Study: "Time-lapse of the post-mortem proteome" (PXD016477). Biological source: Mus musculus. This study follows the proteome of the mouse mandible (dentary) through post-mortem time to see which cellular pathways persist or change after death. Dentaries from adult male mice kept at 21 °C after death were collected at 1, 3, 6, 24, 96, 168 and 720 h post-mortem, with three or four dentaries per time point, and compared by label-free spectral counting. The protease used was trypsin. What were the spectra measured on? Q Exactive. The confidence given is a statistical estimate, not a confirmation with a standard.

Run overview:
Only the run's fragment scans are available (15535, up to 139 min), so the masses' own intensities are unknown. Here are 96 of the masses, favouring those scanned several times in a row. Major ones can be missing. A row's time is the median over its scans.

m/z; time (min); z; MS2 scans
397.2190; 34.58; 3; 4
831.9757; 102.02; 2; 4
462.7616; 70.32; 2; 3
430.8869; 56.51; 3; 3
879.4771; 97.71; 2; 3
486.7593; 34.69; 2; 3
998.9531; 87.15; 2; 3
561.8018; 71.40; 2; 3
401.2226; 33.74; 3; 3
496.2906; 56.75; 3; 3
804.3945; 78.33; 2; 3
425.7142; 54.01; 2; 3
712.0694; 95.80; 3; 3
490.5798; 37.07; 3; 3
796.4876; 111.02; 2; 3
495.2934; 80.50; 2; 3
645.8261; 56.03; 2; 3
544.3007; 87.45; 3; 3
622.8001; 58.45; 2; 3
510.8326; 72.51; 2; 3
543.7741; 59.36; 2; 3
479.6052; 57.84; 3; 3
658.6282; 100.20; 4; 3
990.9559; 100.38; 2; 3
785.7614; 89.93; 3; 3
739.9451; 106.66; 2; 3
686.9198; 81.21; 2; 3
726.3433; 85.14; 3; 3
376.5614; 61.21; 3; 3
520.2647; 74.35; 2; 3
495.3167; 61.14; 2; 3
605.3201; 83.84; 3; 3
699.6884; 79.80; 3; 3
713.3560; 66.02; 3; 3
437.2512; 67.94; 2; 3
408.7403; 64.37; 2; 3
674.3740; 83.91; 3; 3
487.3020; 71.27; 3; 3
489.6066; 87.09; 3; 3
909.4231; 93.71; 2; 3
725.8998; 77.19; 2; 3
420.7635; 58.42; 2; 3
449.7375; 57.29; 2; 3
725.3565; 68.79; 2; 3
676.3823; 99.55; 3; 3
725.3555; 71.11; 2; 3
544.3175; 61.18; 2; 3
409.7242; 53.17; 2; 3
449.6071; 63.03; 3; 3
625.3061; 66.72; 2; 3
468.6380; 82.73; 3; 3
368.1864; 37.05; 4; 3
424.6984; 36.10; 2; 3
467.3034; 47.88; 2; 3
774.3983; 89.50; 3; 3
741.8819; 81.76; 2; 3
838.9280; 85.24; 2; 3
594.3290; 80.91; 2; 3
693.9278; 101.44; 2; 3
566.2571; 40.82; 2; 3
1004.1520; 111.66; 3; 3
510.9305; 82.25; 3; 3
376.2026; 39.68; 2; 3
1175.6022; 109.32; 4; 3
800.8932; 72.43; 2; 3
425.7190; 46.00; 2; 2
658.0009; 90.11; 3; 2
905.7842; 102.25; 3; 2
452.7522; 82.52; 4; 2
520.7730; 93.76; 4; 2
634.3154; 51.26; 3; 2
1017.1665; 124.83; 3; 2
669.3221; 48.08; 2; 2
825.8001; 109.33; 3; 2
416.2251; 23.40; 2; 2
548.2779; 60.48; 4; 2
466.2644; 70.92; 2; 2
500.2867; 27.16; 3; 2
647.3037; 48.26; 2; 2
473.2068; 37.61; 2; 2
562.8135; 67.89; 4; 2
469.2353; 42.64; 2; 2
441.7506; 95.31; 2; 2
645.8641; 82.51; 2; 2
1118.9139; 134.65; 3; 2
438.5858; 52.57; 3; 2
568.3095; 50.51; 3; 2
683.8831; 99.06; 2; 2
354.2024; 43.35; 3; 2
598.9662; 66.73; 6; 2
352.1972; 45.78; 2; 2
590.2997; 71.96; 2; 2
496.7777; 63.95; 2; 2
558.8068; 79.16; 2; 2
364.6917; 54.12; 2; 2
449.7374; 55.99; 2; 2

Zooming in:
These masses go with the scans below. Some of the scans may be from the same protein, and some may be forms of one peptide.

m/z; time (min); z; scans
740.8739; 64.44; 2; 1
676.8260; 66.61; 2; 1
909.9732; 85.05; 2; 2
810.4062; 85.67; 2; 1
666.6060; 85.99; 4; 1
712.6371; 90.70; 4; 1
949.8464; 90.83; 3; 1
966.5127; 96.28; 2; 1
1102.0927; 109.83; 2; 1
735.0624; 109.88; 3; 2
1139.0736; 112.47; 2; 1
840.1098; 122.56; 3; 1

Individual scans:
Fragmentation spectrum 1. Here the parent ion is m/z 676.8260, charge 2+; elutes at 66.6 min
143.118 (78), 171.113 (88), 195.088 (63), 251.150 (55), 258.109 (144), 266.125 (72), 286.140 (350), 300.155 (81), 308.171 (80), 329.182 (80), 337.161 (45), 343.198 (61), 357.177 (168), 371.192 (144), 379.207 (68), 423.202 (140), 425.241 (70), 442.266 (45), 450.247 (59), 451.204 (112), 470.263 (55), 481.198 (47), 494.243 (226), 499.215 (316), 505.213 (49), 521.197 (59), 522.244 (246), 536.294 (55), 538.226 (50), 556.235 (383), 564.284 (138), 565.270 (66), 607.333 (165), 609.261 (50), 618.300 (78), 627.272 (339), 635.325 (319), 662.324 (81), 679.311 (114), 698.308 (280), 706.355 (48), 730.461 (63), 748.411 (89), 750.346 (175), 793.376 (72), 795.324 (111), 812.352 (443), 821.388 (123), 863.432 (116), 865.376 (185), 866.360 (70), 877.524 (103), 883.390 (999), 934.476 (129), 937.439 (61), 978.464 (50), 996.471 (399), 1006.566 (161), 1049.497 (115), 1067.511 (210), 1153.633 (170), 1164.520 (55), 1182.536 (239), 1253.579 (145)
Putative peptide: VADALANAAGHLDD (confidence 99%)
Source protein: a variant or close relative of Hemoglobin subunit alpha (Hba, P01942)
What each peak is: 499.22 -> y4, 556.24 -> y5 +G, 627.27 -> y6 +A, 698.31 -> y7 +A, 812.35 -> y8 +N, 883.39 -> y9 +A, 996.47 -> y10 +L, 1067.51 -> y11 +A, 1182.54 -> y12 +D, 1253.58 -> y13 +A, 171.11 -> b2 +VA, 286.14 -> b3 +D, 357.18 -> b4 +A, 470.26 -> b5 +L, 538.23 -> y5-H2O, 609.26 -> y6-H2O, 795.32 -> y8-NH3, 865.38 -> y9-H2O, 866.36 -> y9-NH3, 978.46 -> y10-H2O, 1049.50 -> y11-H2O, 1164.52 -> y12-H2O, 143.12 -> a2, 329.18 -> a4, 442.27 -> a5, 195.09 -> internal GH, 251.15 -> internal HL, 258.11 -> internal ADA, 266.13 -> internal AGH, 300.16 -> internal DAL, 308.17 -> internal GHL, 337.16 -> internal AAGH, 371.19 -> internal ADAL, 379.21 -> internal AGHL, 423.20 -> internal GHLD

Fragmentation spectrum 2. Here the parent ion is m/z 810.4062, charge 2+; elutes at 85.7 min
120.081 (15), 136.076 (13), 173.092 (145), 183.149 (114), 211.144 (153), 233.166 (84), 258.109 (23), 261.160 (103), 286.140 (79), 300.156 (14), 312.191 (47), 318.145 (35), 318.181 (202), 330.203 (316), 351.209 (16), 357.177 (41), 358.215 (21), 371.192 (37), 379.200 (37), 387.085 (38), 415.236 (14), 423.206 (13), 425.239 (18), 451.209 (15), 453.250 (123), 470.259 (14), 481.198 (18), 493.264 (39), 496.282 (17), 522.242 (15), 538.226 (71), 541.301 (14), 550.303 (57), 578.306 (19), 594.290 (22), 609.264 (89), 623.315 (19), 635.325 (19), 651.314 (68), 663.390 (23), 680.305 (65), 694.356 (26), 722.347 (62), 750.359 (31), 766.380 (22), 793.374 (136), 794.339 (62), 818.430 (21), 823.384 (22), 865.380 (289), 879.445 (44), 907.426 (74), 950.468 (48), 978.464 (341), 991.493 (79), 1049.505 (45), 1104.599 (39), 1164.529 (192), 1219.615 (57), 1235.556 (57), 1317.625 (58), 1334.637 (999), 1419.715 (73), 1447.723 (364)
Compared with scan 1, the neutral mass is about 267.16 Da heavier. Recurring here: scan 1's b3, b4 and b5. Moved by the same mass: that scan's y4 to 766.38 (y7 here), y5 to 823.38 (y8 here).
Putative peptide: VADALANAAGHLDDLPG (confidence 99%)
Source protein: a variant or close relative of Hemoglobin subunit alpha (Hba, P01942)
What each peak is: 173.09 -> y2 +PG, 766.38 -> y7, 823.38 -> y8 +G, 286.14 -> b3 +VAD, 357.18 -> b4 +A, 470.26 -> b5 +L, 541.30 -> b6 +A, 991.49 -> b11, 1104.60 -> b12 +L, 1219.62 -> b13 +D, 1334.64 -> b14 +D, 1447.72 -> b15 +L, 623.32 -> y13-H2O++, 1317.63 -> b14-NH3, 258.11 -> internal ADA, 300.16 -> internal DAL, 371.19 -> internal ADAL

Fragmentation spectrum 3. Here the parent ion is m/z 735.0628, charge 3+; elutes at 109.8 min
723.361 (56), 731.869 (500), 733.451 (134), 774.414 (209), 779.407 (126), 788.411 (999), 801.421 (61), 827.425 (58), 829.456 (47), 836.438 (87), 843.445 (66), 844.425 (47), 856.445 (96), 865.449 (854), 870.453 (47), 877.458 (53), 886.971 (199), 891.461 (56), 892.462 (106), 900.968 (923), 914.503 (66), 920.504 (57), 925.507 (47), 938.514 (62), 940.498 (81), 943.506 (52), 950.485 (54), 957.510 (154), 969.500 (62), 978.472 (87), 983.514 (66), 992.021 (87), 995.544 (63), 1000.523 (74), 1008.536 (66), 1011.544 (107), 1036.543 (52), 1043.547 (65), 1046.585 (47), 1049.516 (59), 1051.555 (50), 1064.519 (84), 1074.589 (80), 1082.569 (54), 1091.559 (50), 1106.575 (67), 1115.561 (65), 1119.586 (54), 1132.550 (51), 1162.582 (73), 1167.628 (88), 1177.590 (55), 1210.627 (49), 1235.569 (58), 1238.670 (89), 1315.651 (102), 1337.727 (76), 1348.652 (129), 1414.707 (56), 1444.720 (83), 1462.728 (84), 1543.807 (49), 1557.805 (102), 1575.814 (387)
Putative peptide: KVADALANAAGHLDDLPGALSAL (confidence 90%)
Source protein: a variant or close relative of Hemoglobin subunit alpha (Hba, P01942)
What each peak is: 925.51 -> b10, 1119.59 -> b12 +GH, 1462.73 -> b15 +LDD, 731.87 -> b15++, 1575.81 -> b16 +L, 788.41 -> b16++, 865.45 -> b18++ +PG, 900.97 -> b19++ +A, 957.51 -> b20++ +L, 1036.54 -> b22++ +SA, 886.97 -> y19-NH3++, 1444.72 -> b15-H2O, 723.36 -> b15-NH3++, 1557.81 -> b16-H2O, 779.41 -> b16-H2O++, 856.45 -> b18-H2O++, 892.46 -> b19-NH3++, 992.02 -> b21-H2O++

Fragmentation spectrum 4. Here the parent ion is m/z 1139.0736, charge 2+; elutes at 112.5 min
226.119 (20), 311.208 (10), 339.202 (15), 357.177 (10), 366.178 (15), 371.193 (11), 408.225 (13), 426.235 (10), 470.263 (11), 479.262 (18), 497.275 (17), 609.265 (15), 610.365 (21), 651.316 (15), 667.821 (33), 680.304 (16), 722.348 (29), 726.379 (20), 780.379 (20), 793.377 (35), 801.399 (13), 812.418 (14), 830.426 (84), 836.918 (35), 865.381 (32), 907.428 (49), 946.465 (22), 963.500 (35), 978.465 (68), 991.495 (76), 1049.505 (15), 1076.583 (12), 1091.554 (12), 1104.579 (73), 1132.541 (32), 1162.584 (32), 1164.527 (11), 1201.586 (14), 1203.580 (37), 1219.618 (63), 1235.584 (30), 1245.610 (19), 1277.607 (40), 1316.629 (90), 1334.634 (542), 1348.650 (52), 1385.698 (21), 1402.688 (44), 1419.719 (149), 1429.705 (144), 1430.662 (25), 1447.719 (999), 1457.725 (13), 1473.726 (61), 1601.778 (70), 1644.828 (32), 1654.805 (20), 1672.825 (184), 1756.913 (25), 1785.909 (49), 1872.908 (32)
Compared with scan 2, the neutral mass is about 657.33 Da heavier. Shared peaks include scan 2's b4, b5, b11, b12, b14 and b15. Moved by the same mass: that scan's y2 to 830.43 (y9 here).
Putative peptide: VADALANAAGHLDDLPGALSALSD (confidence 99%)
Source protein: a variant or close relative of Hemoglobin subunit alpha (Hba, P01942)
What each peak is: 830.43 -> y9, 357.18 -> b4, 470.26 -> b5 +L, 726.38 -> b8 +ANA, 991.50 -> b11 +AGH, 1104.58 -> b12 +L, 1334.63 -> b14 +DD, 667.82 -> b14++, 1447.72 -> b15 +L, 1601.78 -> b17 +PG, 801.40 -> b17++, 1672.83 -> b18 +A, 836.92 -> b18++, 1785.91 -> b19 +L, 812.42 -> y9-H2O, 1201.59 -> b13-H2O, 1316.63 -> b14-H2O, 1429.71 -> b15-H2O, 1654.81 -> b18-H2O, 963.50 -> a11, 1076.58 -> a12, 1419.72 -> a15, 1644.83 -> a18, 226.12 -> internal PGA, 339.20 -> internal LPGA, 366.18 -> internal HLD, 371.19 -> internal ADAL, 426.24 -> internal PGALS, 497.28 -> internal PGALSA

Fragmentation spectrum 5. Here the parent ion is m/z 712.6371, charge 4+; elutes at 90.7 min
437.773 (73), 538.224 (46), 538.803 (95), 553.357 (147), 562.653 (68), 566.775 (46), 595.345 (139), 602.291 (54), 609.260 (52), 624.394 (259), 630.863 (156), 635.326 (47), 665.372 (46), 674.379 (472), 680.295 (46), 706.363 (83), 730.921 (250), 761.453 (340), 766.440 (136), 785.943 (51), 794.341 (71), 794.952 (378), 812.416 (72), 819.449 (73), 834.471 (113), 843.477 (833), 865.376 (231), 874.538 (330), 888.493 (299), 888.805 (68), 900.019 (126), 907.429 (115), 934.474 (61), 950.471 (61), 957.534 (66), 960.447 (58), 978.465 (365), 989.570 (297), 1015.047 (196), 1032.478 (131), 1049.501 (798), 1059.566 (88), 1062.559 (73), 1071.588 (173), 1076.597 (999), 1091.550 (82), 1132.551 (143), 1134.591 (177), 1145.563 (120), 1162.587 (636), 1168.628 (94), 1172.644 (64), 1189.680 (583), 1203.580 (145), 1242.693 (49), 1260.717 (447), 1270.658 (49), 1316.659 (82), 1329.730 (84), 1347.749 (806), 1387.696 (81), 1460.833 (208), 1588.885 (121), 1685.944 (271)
Putative peptide: ALANAAGHLDDLPGALSALSDLHAHKLR (confidence 99%)
Source protein: a variant or close relative of Hemoglobin subunit alpha (Hba, P01942)
What each peak is: 553.36 -> y4, 624.39 -> y5 +A, 761.45 -> y6 +H, 874.54 -> y7 +L, 437.77 -> y7++, 989.57 -> y8 +D, 1076.60 -> y9 +S, 538.80 -> y9++, 1189.68 -> y10 +L, 595.35 -> y10++, 1260.72 -> y11 +A, 630.86 -> y11++, 1347.75 -> y12 +S, 674.38 -> y12++, 1460.83 -> y13 +L, 730.92 -> y13++, 766.44 -> y14++ +A, 1588.89 -> y15 +G, 794.95 -> y15++, 1685.94 -> y16 +P, 843.48 -> y16++, 562.65 -> y16+++, 900.02 -> y17++ +L, 957.53 -> y18++ +D, 1015.05 -> y19++ +D, 1071.59 -> y20++ +L, 1168.63 -> y22++ +GH, 706.36 -> b8, 819.45 -> b9 +L, 934.47 -> b10 +D, 1049.50 -> b11 +D, 1162.59 -> b12 +L, 1316.66 -> b14 +PG, 1387.70 -> b15 +A, 1059.57 -> y9-NH3, 1172.64 -> y10-NH3, 1329.73 -> y12-H2O, 665.37 -> y12-H2O++, 785.94 -> y15-H2O++, 834.47 -> y16-H2O++, 1032.48 -> b11-NH3, 1145.56 -> b12-NH3, 1134.59 -> a12

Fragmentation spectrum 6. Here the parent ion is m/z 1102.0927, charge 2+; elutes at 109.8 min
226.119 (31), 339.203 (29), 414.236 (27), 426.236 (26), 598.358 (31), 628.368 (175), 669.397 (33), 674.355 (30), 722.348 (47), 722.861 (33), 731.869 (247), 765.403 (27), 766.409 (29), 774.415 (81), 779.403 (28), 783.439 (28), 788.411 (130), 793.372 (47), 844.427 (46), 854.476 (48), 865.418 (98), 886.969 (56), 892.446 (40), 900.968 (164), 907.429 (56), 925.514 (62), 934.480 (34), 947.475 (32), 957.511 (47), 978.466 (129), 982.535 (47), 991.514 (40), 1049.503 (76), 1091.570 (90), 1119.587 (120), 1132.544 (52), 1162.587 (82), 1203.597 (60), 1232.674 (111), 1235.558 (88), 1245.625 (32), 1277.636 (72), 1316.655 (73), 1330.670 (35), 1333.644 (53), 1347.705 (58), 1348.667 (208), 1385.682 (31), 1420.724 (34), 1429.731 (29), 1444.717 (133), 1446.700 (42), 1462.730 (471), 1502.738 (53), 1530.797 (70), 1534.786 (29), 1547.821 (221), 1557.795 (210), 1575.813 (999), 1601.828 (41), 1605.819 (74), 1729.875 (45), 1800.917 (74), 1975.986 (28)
Same neutral mass as scan 3, at another charge and at about the same time. Recurring here: scan 3's b10, b12, b15, b15++, b16, b16++, b19++ and b20++.
Putative peptide: KVADALANAAGHLDDLPGALSAL (confidence 99%)
Source protein: a variant or close relative of Hemoglobin subunit alpha (Hba, P01942)
What each peak is: 628.37 -> y7, 1534.79 -> y16, 1605.82 -> y17 +A, 414.24 -> b4, 598.36 -> b6 +AL, 669.40 -> b7 +A, 783.44 -> b8 +N, 854.48 -> b9 +A, 925.51 -> b10 +A, 982.54 -> b11 +G, 1119.59 -> b12 +H, 1232.67 -> b13 +L, 1347.71 -> b14 +D, 674.36 -> b14++, 1462.73 -> b15 +D, 731.87 -> b15++, 1575.81 -> b16 +L, 788.41 -> b16++, 1729.88 -> b18 +PG, 1800.92 -> b19 +A, 900.97 -> b19++, 957.51 -> b20++ +L, 886.97 -> y19-NH3++, 766.41 -> b8-NH3, 1330.67 -> b14-NH3, 1444.72 -> b15-H2O, 722.86 -> b15-H2O++, 1557.80 -> b16-H2O, 779.40 -> b16-H2O++, 892.45 -> b19-NH3++, 1547.82 -> a16, 226.12 -> internal PGA, 339.20 -> internal LPGA, 426.24 -> internal PGALS

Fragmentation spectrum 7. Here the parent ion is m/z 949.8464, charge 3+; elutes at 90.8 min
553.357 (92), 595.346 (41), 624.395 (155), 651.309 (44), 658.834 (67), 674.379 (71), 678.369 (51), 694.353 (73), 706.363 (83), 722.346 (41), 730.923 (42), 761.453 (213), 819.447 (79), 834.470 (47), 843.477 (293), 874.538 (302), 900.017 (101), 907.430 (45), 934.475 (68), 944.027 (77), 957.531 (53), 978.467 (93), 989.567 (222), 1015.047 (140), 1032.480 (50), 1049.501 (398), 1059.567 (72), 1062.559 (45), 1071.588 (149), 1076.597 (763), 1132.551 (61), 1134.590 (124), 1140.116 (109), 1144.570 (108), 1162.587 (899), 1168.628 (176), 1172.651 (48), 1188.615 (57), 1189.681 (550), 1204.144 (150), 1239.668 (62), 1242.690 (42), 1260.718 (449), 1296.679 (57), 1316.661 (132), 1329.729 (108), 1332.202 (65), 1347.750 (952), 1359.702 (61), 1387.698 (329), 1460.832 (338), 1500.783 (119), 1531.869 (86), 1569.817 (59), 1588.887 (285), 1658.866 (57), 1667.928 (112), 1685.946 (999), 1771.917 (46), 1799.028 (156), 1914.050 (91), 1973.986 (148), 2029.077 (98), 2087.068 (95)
Same neutral mass as scan 5, at another charge and at about the same time. Shared peaks include that scan's y15, y16, y16++, y17++, y18++, y19++, y20++ and y22++.
Putative peptide: ALANAAGHLDDLPGALSALSDLHAHKLR (confidence 99%)
Source protein: a variant or close relative of Hemoglobin subunit alpha (Hba, P01942)
What each peak is: 553.36 -> y4, 624.40 -> y5 +A, 761.45 -> y6 +H, 874.54 -> y7 +L, 989.57 -> y8 +D, 1076.60 -> y9 +S, 1189.68 -> y10 +L, 595.35 -> y10++, 1260.72 -> y11 +A, 1347.75 -> y12 +S, 674.38 -> y12++, 1460.83 -> y13 +L, 730.92 -> y13++, 1531.87 -> y14 +A, 1588.89 -> y15 +G, 1685.95 -> y16 +P, 843.48 -> y16++, 1799.03 -> y17 +L, 900.02 -> y17++, 1914.05 -> y18 +D, 957.53 -> y18++, 2029.08 -> y19 +D, 1015.05 -> y19++, 1071.59 -> y20++ +L, 1140.12 -> y21++ +H, 1168.63 -> y22++ +G, 1204.14 -> y23++ +A, 1239.67 -> y24++ +A, 1296.68 -> y25++ +N, 1332.20 -> y26++ +A, 706.36 -> b8, 819.45 -> b9 +L, 934.48 -> b10 +D, 1049.50 -> b11 +D, 1162.59 -> b12 +L, 1316.66 -> b14 +PG, 658.83 -> b14++, 1387.70 -> b15 +A, 694.35 -> b15++, 1500.78 -> b16 +L, 1973.99 -> b21, 2087.07 -> b22 +L, 1059.57 -> y9-NH3, 1172.65 -> y10-NH3, 1329.73 -> y12-H2O, 1667.93 -> y16-H2O, 834.47 -> y16-H2O++, 1032.48 -> b11-NH3, 1144.57 -> b12-H2O, 678.37 -> a8, 1134.59 -> a12, 1359.70 -> a15

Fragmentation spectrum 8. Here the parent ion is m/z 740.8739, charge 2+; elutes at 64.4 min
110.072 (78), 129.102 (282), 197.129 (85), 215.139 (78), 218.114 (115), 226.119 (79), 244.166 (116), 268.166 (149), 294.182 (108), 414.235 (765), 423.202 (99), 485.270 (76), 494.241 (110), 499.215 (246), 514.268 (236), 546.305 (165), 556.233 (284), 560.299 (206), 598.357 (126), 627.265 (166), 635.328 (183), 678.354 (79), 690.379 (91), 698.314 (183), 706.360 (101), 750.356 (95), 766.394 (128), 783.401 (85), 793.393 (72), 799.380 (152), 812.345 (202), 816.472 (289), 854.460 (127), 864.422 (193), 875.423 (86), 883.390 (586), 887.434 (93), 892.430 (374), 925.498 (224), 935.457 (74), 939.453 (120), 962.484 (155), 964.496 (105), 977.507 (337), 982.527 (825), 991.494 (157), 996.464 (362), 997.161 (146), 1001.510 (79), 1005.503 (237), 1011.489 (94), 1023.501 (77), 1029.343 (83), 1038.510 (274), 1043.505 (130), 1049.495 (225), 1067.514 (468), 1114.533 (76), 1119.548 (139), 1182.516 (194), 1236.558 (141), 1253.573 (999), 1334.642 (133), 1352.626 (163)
Compared with scan 1, the neutral mass is about 128.10 Da heavier. Recurring here: that scan's y6, y7, y8, y9, y10, y11, y12 and y13. Shifted by that mass: scan 1's b3 to 414.24 (b4 here), b4 to 485.27 (b5 here), b5 to 598.36 (b6 here).
Putative peptide: KVADALANAAGHLDD (confidence 99%)
Source protein: a variant or close relative of Hemoglobin subunit alpha (Hba, P01942)
What each peak is: 499.22 -> y4, 556.23 -> y5 +G, 627.27 -> y6 +A, 698.31 -> y7 +A, 812.35 -> y8 +N, 883.39 -> y9 +A, 996.46 -> y10 +L, 1067.51 -> y11 +A, 1182.52 -> y12 +D, 1253.57 -> y13 +A, 1352.63 -> y14 +V, 414.24 -> b4, 485.27 -> b5 +A, 598.36 -> b6 +L, 854.46 -> b9 +ANA, 925.50 -> b10 +A, 982.53 -> b11 +G, 560.30 -> b12++ +H, 1049.50 -> y11-H2O, 1236.56 -> y13-NH3, 1334.64 -> y14-H2O, 110.07 -> imm. H

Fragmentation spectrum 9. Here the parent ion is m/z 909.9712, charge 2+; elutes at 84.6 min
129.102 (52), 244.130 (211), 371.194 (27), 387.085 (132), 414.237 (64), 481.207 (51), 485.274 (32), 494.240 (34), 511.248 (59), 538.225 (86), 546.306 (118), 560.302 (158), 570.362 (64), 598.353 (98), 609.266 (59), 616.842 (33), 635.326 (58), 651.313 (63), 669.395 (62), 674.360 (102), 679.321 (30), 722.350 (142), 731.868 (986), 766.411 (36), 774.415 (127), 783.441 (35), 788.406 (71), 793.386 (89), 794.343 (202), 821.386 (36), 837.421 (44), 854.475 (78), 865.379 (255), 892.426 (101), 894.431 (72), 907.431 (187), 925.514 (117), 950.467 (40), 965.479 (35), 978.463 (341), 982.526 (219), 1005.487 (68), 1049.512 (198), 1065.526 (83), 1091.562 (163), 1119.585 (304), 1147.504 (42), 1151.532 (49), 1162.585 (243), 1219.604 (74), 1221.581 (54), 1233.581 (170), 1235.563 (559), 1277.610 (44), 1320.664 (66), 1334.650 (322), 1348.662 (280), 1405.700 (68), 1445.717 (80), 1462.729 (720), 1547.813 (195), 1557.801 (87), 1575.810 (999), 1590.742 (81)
Relative to scan 8, this peptide measures about 338.19 Da heavier. Recurring here: scan 8's b4, b5, b6, b9, b10, b11 and b12++. Shifted by that mass: scan 8's y4 to 837.42 (y8 here), y5 to 894.43 (y9 here), y6 to 965.48 (y10 here), y9 to 1221.58 (y13 here), y10 to 1334.65 (y14 here).
Putative peptide: KVADALANAAGHLDDLPGA (confidence 99%)
Source protein: a variant or close relative of Hemoglobin subunit alpha (Hba, P01942)
What each peak is: 244.13 -> y3 +PGA, 837.42 -> y8, 894.43 -> y9 +G, 965.48 -> y10 +A, 1221.58 -> y13 +ANA, 1334.65 -> y14 +L, 1405.70 -> y15 +A, 414.24 -> b4, 485.27 -> b5 +A, 598.35 -> b6 +L, 669.40 -> b7 +A, 783.44 -> b8 +N, 854.48 -> b9 +A, 925.51 -> b10 +A, 982.53 -> b11 +G, 1119.59 -> b12 +H, 560.30 -> b12++, 616.84 -> b13++ +L, 674.36 -> b14++ +D, 1462.73 -> b15 +D, 731.87 -> b15++, 1575.81 -> b16 +L, 788.41 -> b16++, 766.41 -> b8-NH3, 1445.72 -> b15-NH3, 1557.80 -> b16-H2O, 570.36 -> a6, 1547.81 -> a16, 371.19 -> internal ADAL, 481.21 -> internal HLDD

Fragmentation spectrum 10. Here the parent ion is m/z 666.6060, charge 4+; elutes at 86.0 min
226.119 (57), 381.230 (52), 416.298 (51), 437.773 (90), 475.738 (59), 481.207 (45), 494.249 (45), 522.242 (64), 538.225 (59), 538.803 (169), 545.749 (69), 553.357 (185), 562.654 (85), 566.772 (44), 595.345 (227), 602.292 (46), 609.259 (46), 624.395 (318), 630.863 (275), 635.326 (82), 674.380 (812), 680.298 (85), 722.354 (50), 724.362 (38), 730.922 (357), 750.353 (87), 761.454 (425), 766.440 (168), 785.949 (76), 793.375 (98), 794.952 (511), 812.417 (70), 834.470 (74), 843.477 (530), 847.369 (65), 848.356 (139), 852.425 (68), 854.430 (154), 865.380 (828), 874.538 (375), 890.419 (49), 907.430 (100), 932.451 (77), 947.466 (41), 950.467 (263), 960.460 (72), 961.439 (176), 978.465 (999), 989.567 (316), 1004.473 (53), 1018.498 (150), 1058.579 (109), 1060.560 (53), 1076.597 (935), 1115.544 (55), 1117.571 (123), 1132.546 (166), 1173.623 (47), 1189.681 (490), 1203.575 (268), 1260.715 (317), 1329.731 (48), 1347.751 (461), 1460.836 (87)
Relative to scan 7, the neutral mass is about 184.12 Da lighter. Recurring here: scan 7's y10, y10++, y11, y12, y12++, y13, y13++ and y16++. Shifted by that mass: that scan's b8 to 522.24 (b6 here), b9 to 635.33 (b7 here), b10 to 750.35 (b8 here), b11 to 865.38 (b9 here), b12 to 978.47 (b10 here).
Putative peptide: ANAAGHLDDLPGALSALSDLHAHKLR (confidence 99%)
Source protein: a variant or close relative of Hemoglobin subunit alpha (Hba, P01942)
What each peak is: 416.30 -> y3 +KLR, 553.36 -> y4 +H, 624.40 -> y5 +A, 761.45 -> y6 +H, 381.23 -> y6++, 874.54 -> y7 +L, 437.77 -> y7++, 989.57 -> y8 +D, 1076.60 -> y9 +S, 538.80 -> y9++, 1189.68 -> y10 +L, 595.35 -> y10++, 1260.72 -> y11 +A, 630.86 -> y11++, 1347.75 -> y12 +S, 674.38 -> y12++, 1460.84 -> y13 +L, 730.92 -> y13++, 766.44 -> y14++ +A, 794.95 -> y15++ +G, 843.48 -> y16++ +P, 562.65 -> y16+++, 522.24 -> b6, 635.33 -> b7 +L, 750.35 -> b8 +D, 865.38 -> b9 +D, 978.47 -> b10 +L, 1132.55 -> b12 +PG, 566.77 -> b12++, 1203.58 -> b13 +A, 602.29 -> b13++, 1058.58 -> y9-H2O, 1329.73 -> y12-H2O, 785.95 -> y15-H2O++, 834.47 -> y16-H2O++, 847.37 -> b9-H2O, 848.36 -> b9-NH3, 960.46 -> b10-H2O, 961.44 -> b10-NH3, 494.25 -> a6, 722.35 -> a8, 950.47 -> a10, 226.12 -> internal PGA, 481.21 -> internal HLDD

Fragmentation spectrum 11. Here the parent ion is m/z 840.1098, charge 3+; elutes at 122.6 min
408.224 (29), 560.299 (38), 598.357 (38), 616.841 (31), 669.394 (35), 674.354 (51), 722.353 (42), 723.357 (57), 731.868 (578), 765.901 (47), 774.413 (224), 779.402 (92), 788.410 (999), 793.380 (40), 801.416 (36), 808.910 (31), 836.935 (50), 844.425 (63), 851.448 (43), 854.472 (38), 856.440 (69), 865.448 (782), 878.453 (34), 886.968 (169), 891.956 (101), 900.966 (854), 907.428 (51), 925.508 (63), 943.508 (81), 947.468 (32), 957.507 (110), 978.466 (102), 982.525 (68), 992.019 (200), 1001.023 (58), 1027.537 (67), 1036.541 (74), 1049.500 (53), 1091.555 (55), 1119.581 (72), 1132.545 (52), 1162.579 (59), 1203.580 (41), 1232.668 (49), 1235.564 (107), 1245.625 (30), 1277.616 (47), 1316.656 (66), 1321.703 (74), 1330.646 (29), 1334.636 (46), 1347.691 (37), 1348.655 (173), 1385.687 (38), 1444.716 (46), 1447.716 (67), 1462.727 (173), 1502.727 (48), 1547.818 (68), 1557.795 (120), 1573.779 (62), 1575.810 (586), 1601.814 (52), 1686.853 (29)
Relative to scan 4, this peptide measures about 241.17 Da heavier. Shifted by that mass, divided by the ion's charge: scan 4's b4 to 598.36 (b6 here), b11 to 1232.67 (b13 here), b14 to 1575.81 (b16 here), b14++ to 788.41 (b16++ here), b18++ to 957.51 (b20++ here).
Putative peptide: KVADALANAAGHLDDLPGALSALSDL (confidence 99%)
Source protein: a variant or close relative of Hemoglobin subunit alpha (Hba, P01942)
What each peak is: 943.51 -> y10, 598.36 -> b6, 669.39 -> b7 +A, 854.47 -> b9 +NA, 925.51 -> b10 +A, 982.53 -> b11 +G, 1119.58 -> b12 +H, 560.30 -> b12++, 1232.67 -> b13 +L, 616.84 -> b13++, 1347.69 -> b14 +D, 674.35 -> b14++, 1462.73 -> b15 +D, 731.87 -> b15++, 1575.81 -> b16 +L, 788.41 -> b16++, 836.94 -> b17++ +P, 865.45 -> b18++ +G, 900.97 -> b19++ +A, 957.51 -> b20++ +L, 1001.02 -> b21++ +S, 1036.54 -> b22++ +A, 1444.72 -> b15-H2O, 723.36 -> b15-NH3++, 1557.80 -> b16-H2O, 779.40 -> b16-H2O++, 856.44 -> b18-H2O++, 891.96 -> b19-H2O++, 992.02 -> b21-H2O++, 1027.54 -> b22-H2O++, 1547.82 -> a16

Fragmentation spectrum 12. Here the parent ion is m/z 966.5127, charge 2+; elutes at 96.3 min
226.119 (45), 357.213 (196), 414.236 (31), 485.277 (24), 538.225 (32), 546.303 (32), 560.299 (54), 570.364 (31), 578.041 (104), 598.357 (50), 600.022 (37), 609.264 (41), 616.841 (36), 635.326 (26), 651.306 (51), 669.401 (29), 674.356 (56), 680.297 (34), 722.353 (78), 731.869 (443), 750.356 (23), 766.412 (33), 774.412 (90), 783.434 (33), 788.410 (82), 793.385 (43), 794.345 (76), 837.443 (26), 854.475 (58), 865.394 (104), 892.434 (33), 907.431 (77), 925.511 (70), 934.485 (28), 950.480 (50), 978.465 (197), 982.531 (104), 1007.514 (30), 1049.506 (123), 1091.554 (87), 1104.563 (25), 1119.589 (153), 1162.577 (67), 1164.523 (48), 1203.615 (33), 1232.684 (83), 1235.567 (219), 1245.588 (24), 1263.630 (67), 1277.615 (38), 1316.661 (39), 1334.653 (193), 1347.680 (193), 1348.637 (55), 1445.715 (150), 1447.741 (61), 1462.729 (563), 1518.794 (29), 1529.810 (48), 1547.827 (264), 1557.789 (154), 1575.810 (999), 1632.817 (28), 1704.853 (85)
Relative to scan 9, the neutral mass is about 113.08 Da heavier. Shared peaks include scan 9's b12, b12++, b13++, b14++, b15, b15++, b16 and b16++. Shifted by that mass: scan 9's y3 to 357.21 (y4 here), y9 to 1007.51 (y10 here), y14 to 1447.74 (y15 here), y15 to 1518.79 (y16 here).
Putative peptide: KVADALANAAGHLDDLPGAL (confidence 99%)
Source protein: a variant or close relative of Hemoglobin subunit alpha (Hba, P01942)
What each peak is: 357.21 -> y4, 1007.51 -> y10, 1263.63 -> y13 +NAA, 1447.74 -> y15 +LA, 1518.79 -> y16 +A, 1704.85 -> y18 +AD, 414.24 -> b4, 485.28 -> b5 +A, 598.36 -> b6 +L, 783.43 -> b8 +AN, 854.48 -> b9 +A, 925.51 -> b10 +A, 982.53 -> b11 +G, 1119.59 -> b12 +H, 560.30 -> b12++, 1232.68 -> b13 +L, 616.84 -> b13++, 674.36 -> b14++ +D, 1462.73 -> b15 +D, 731.87 -> b15++, 1575.81 -> b16 +L, 788.41 -> b16++, 1316.66 -> y14-H2O, 766.41 -> b8-NH3, 837.44 -> b9-NH3, 1445.72 -> b15-NH3, 1557.79 -> b16-H2O, 570.36 -> a6, 1547.83 -> a16, 226.12 -> internal PGA

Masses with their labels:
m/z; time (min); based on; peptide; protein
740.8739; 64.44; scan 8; KVADALANAAGHLDD; a variant or close relative of Hba
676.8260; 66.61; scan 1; VADALANAAGHLDD; a variant or close relative of Hba
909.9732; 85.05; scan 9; KVADALANAAGHLDDLPGA; a variant or close relative of Hba
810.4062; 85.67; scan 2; VADALANAAGHLDDLPG; a variant or close relative of Hba
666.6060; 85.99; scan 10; ANAAGHLDDLPGALSALSDLHAHKLR; a variant or close relative of Hba
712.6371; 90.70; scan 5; ALANAAGHLDDLPGALSALSDLHAHKLR; a variant or close relative of Hba
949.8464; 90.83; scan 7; ALANAAGHLDDLPGALSALSDLHAHKLR; a variant or close relative of Hba
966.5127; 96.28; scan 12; KVADALANAAGHLDDLPGAL; a variant or close relative of Hba
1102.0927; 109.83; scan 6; KVADALANAAGHLDDLPGALSAL; a variant or close relative of Hba
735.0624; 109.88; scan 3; KVADALANAAGHLDDLPGALSAL; a variant or close relative of Hba
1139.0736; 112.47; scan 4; VADALANAAGHLDDLPGALSALSD; a variant or close relative of Hba
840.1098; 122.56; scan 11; KVADALANAAGHLDDLPGALSALSDL; a variant or close relative of Hba

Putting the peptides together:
- Scans 1, 2, 3, 4, 5, 6, 7, 8, 9, 10, 11 and 12: 10 peptides of Hemoglobin subunit alpha (Hba, P01942) or of its close relatives.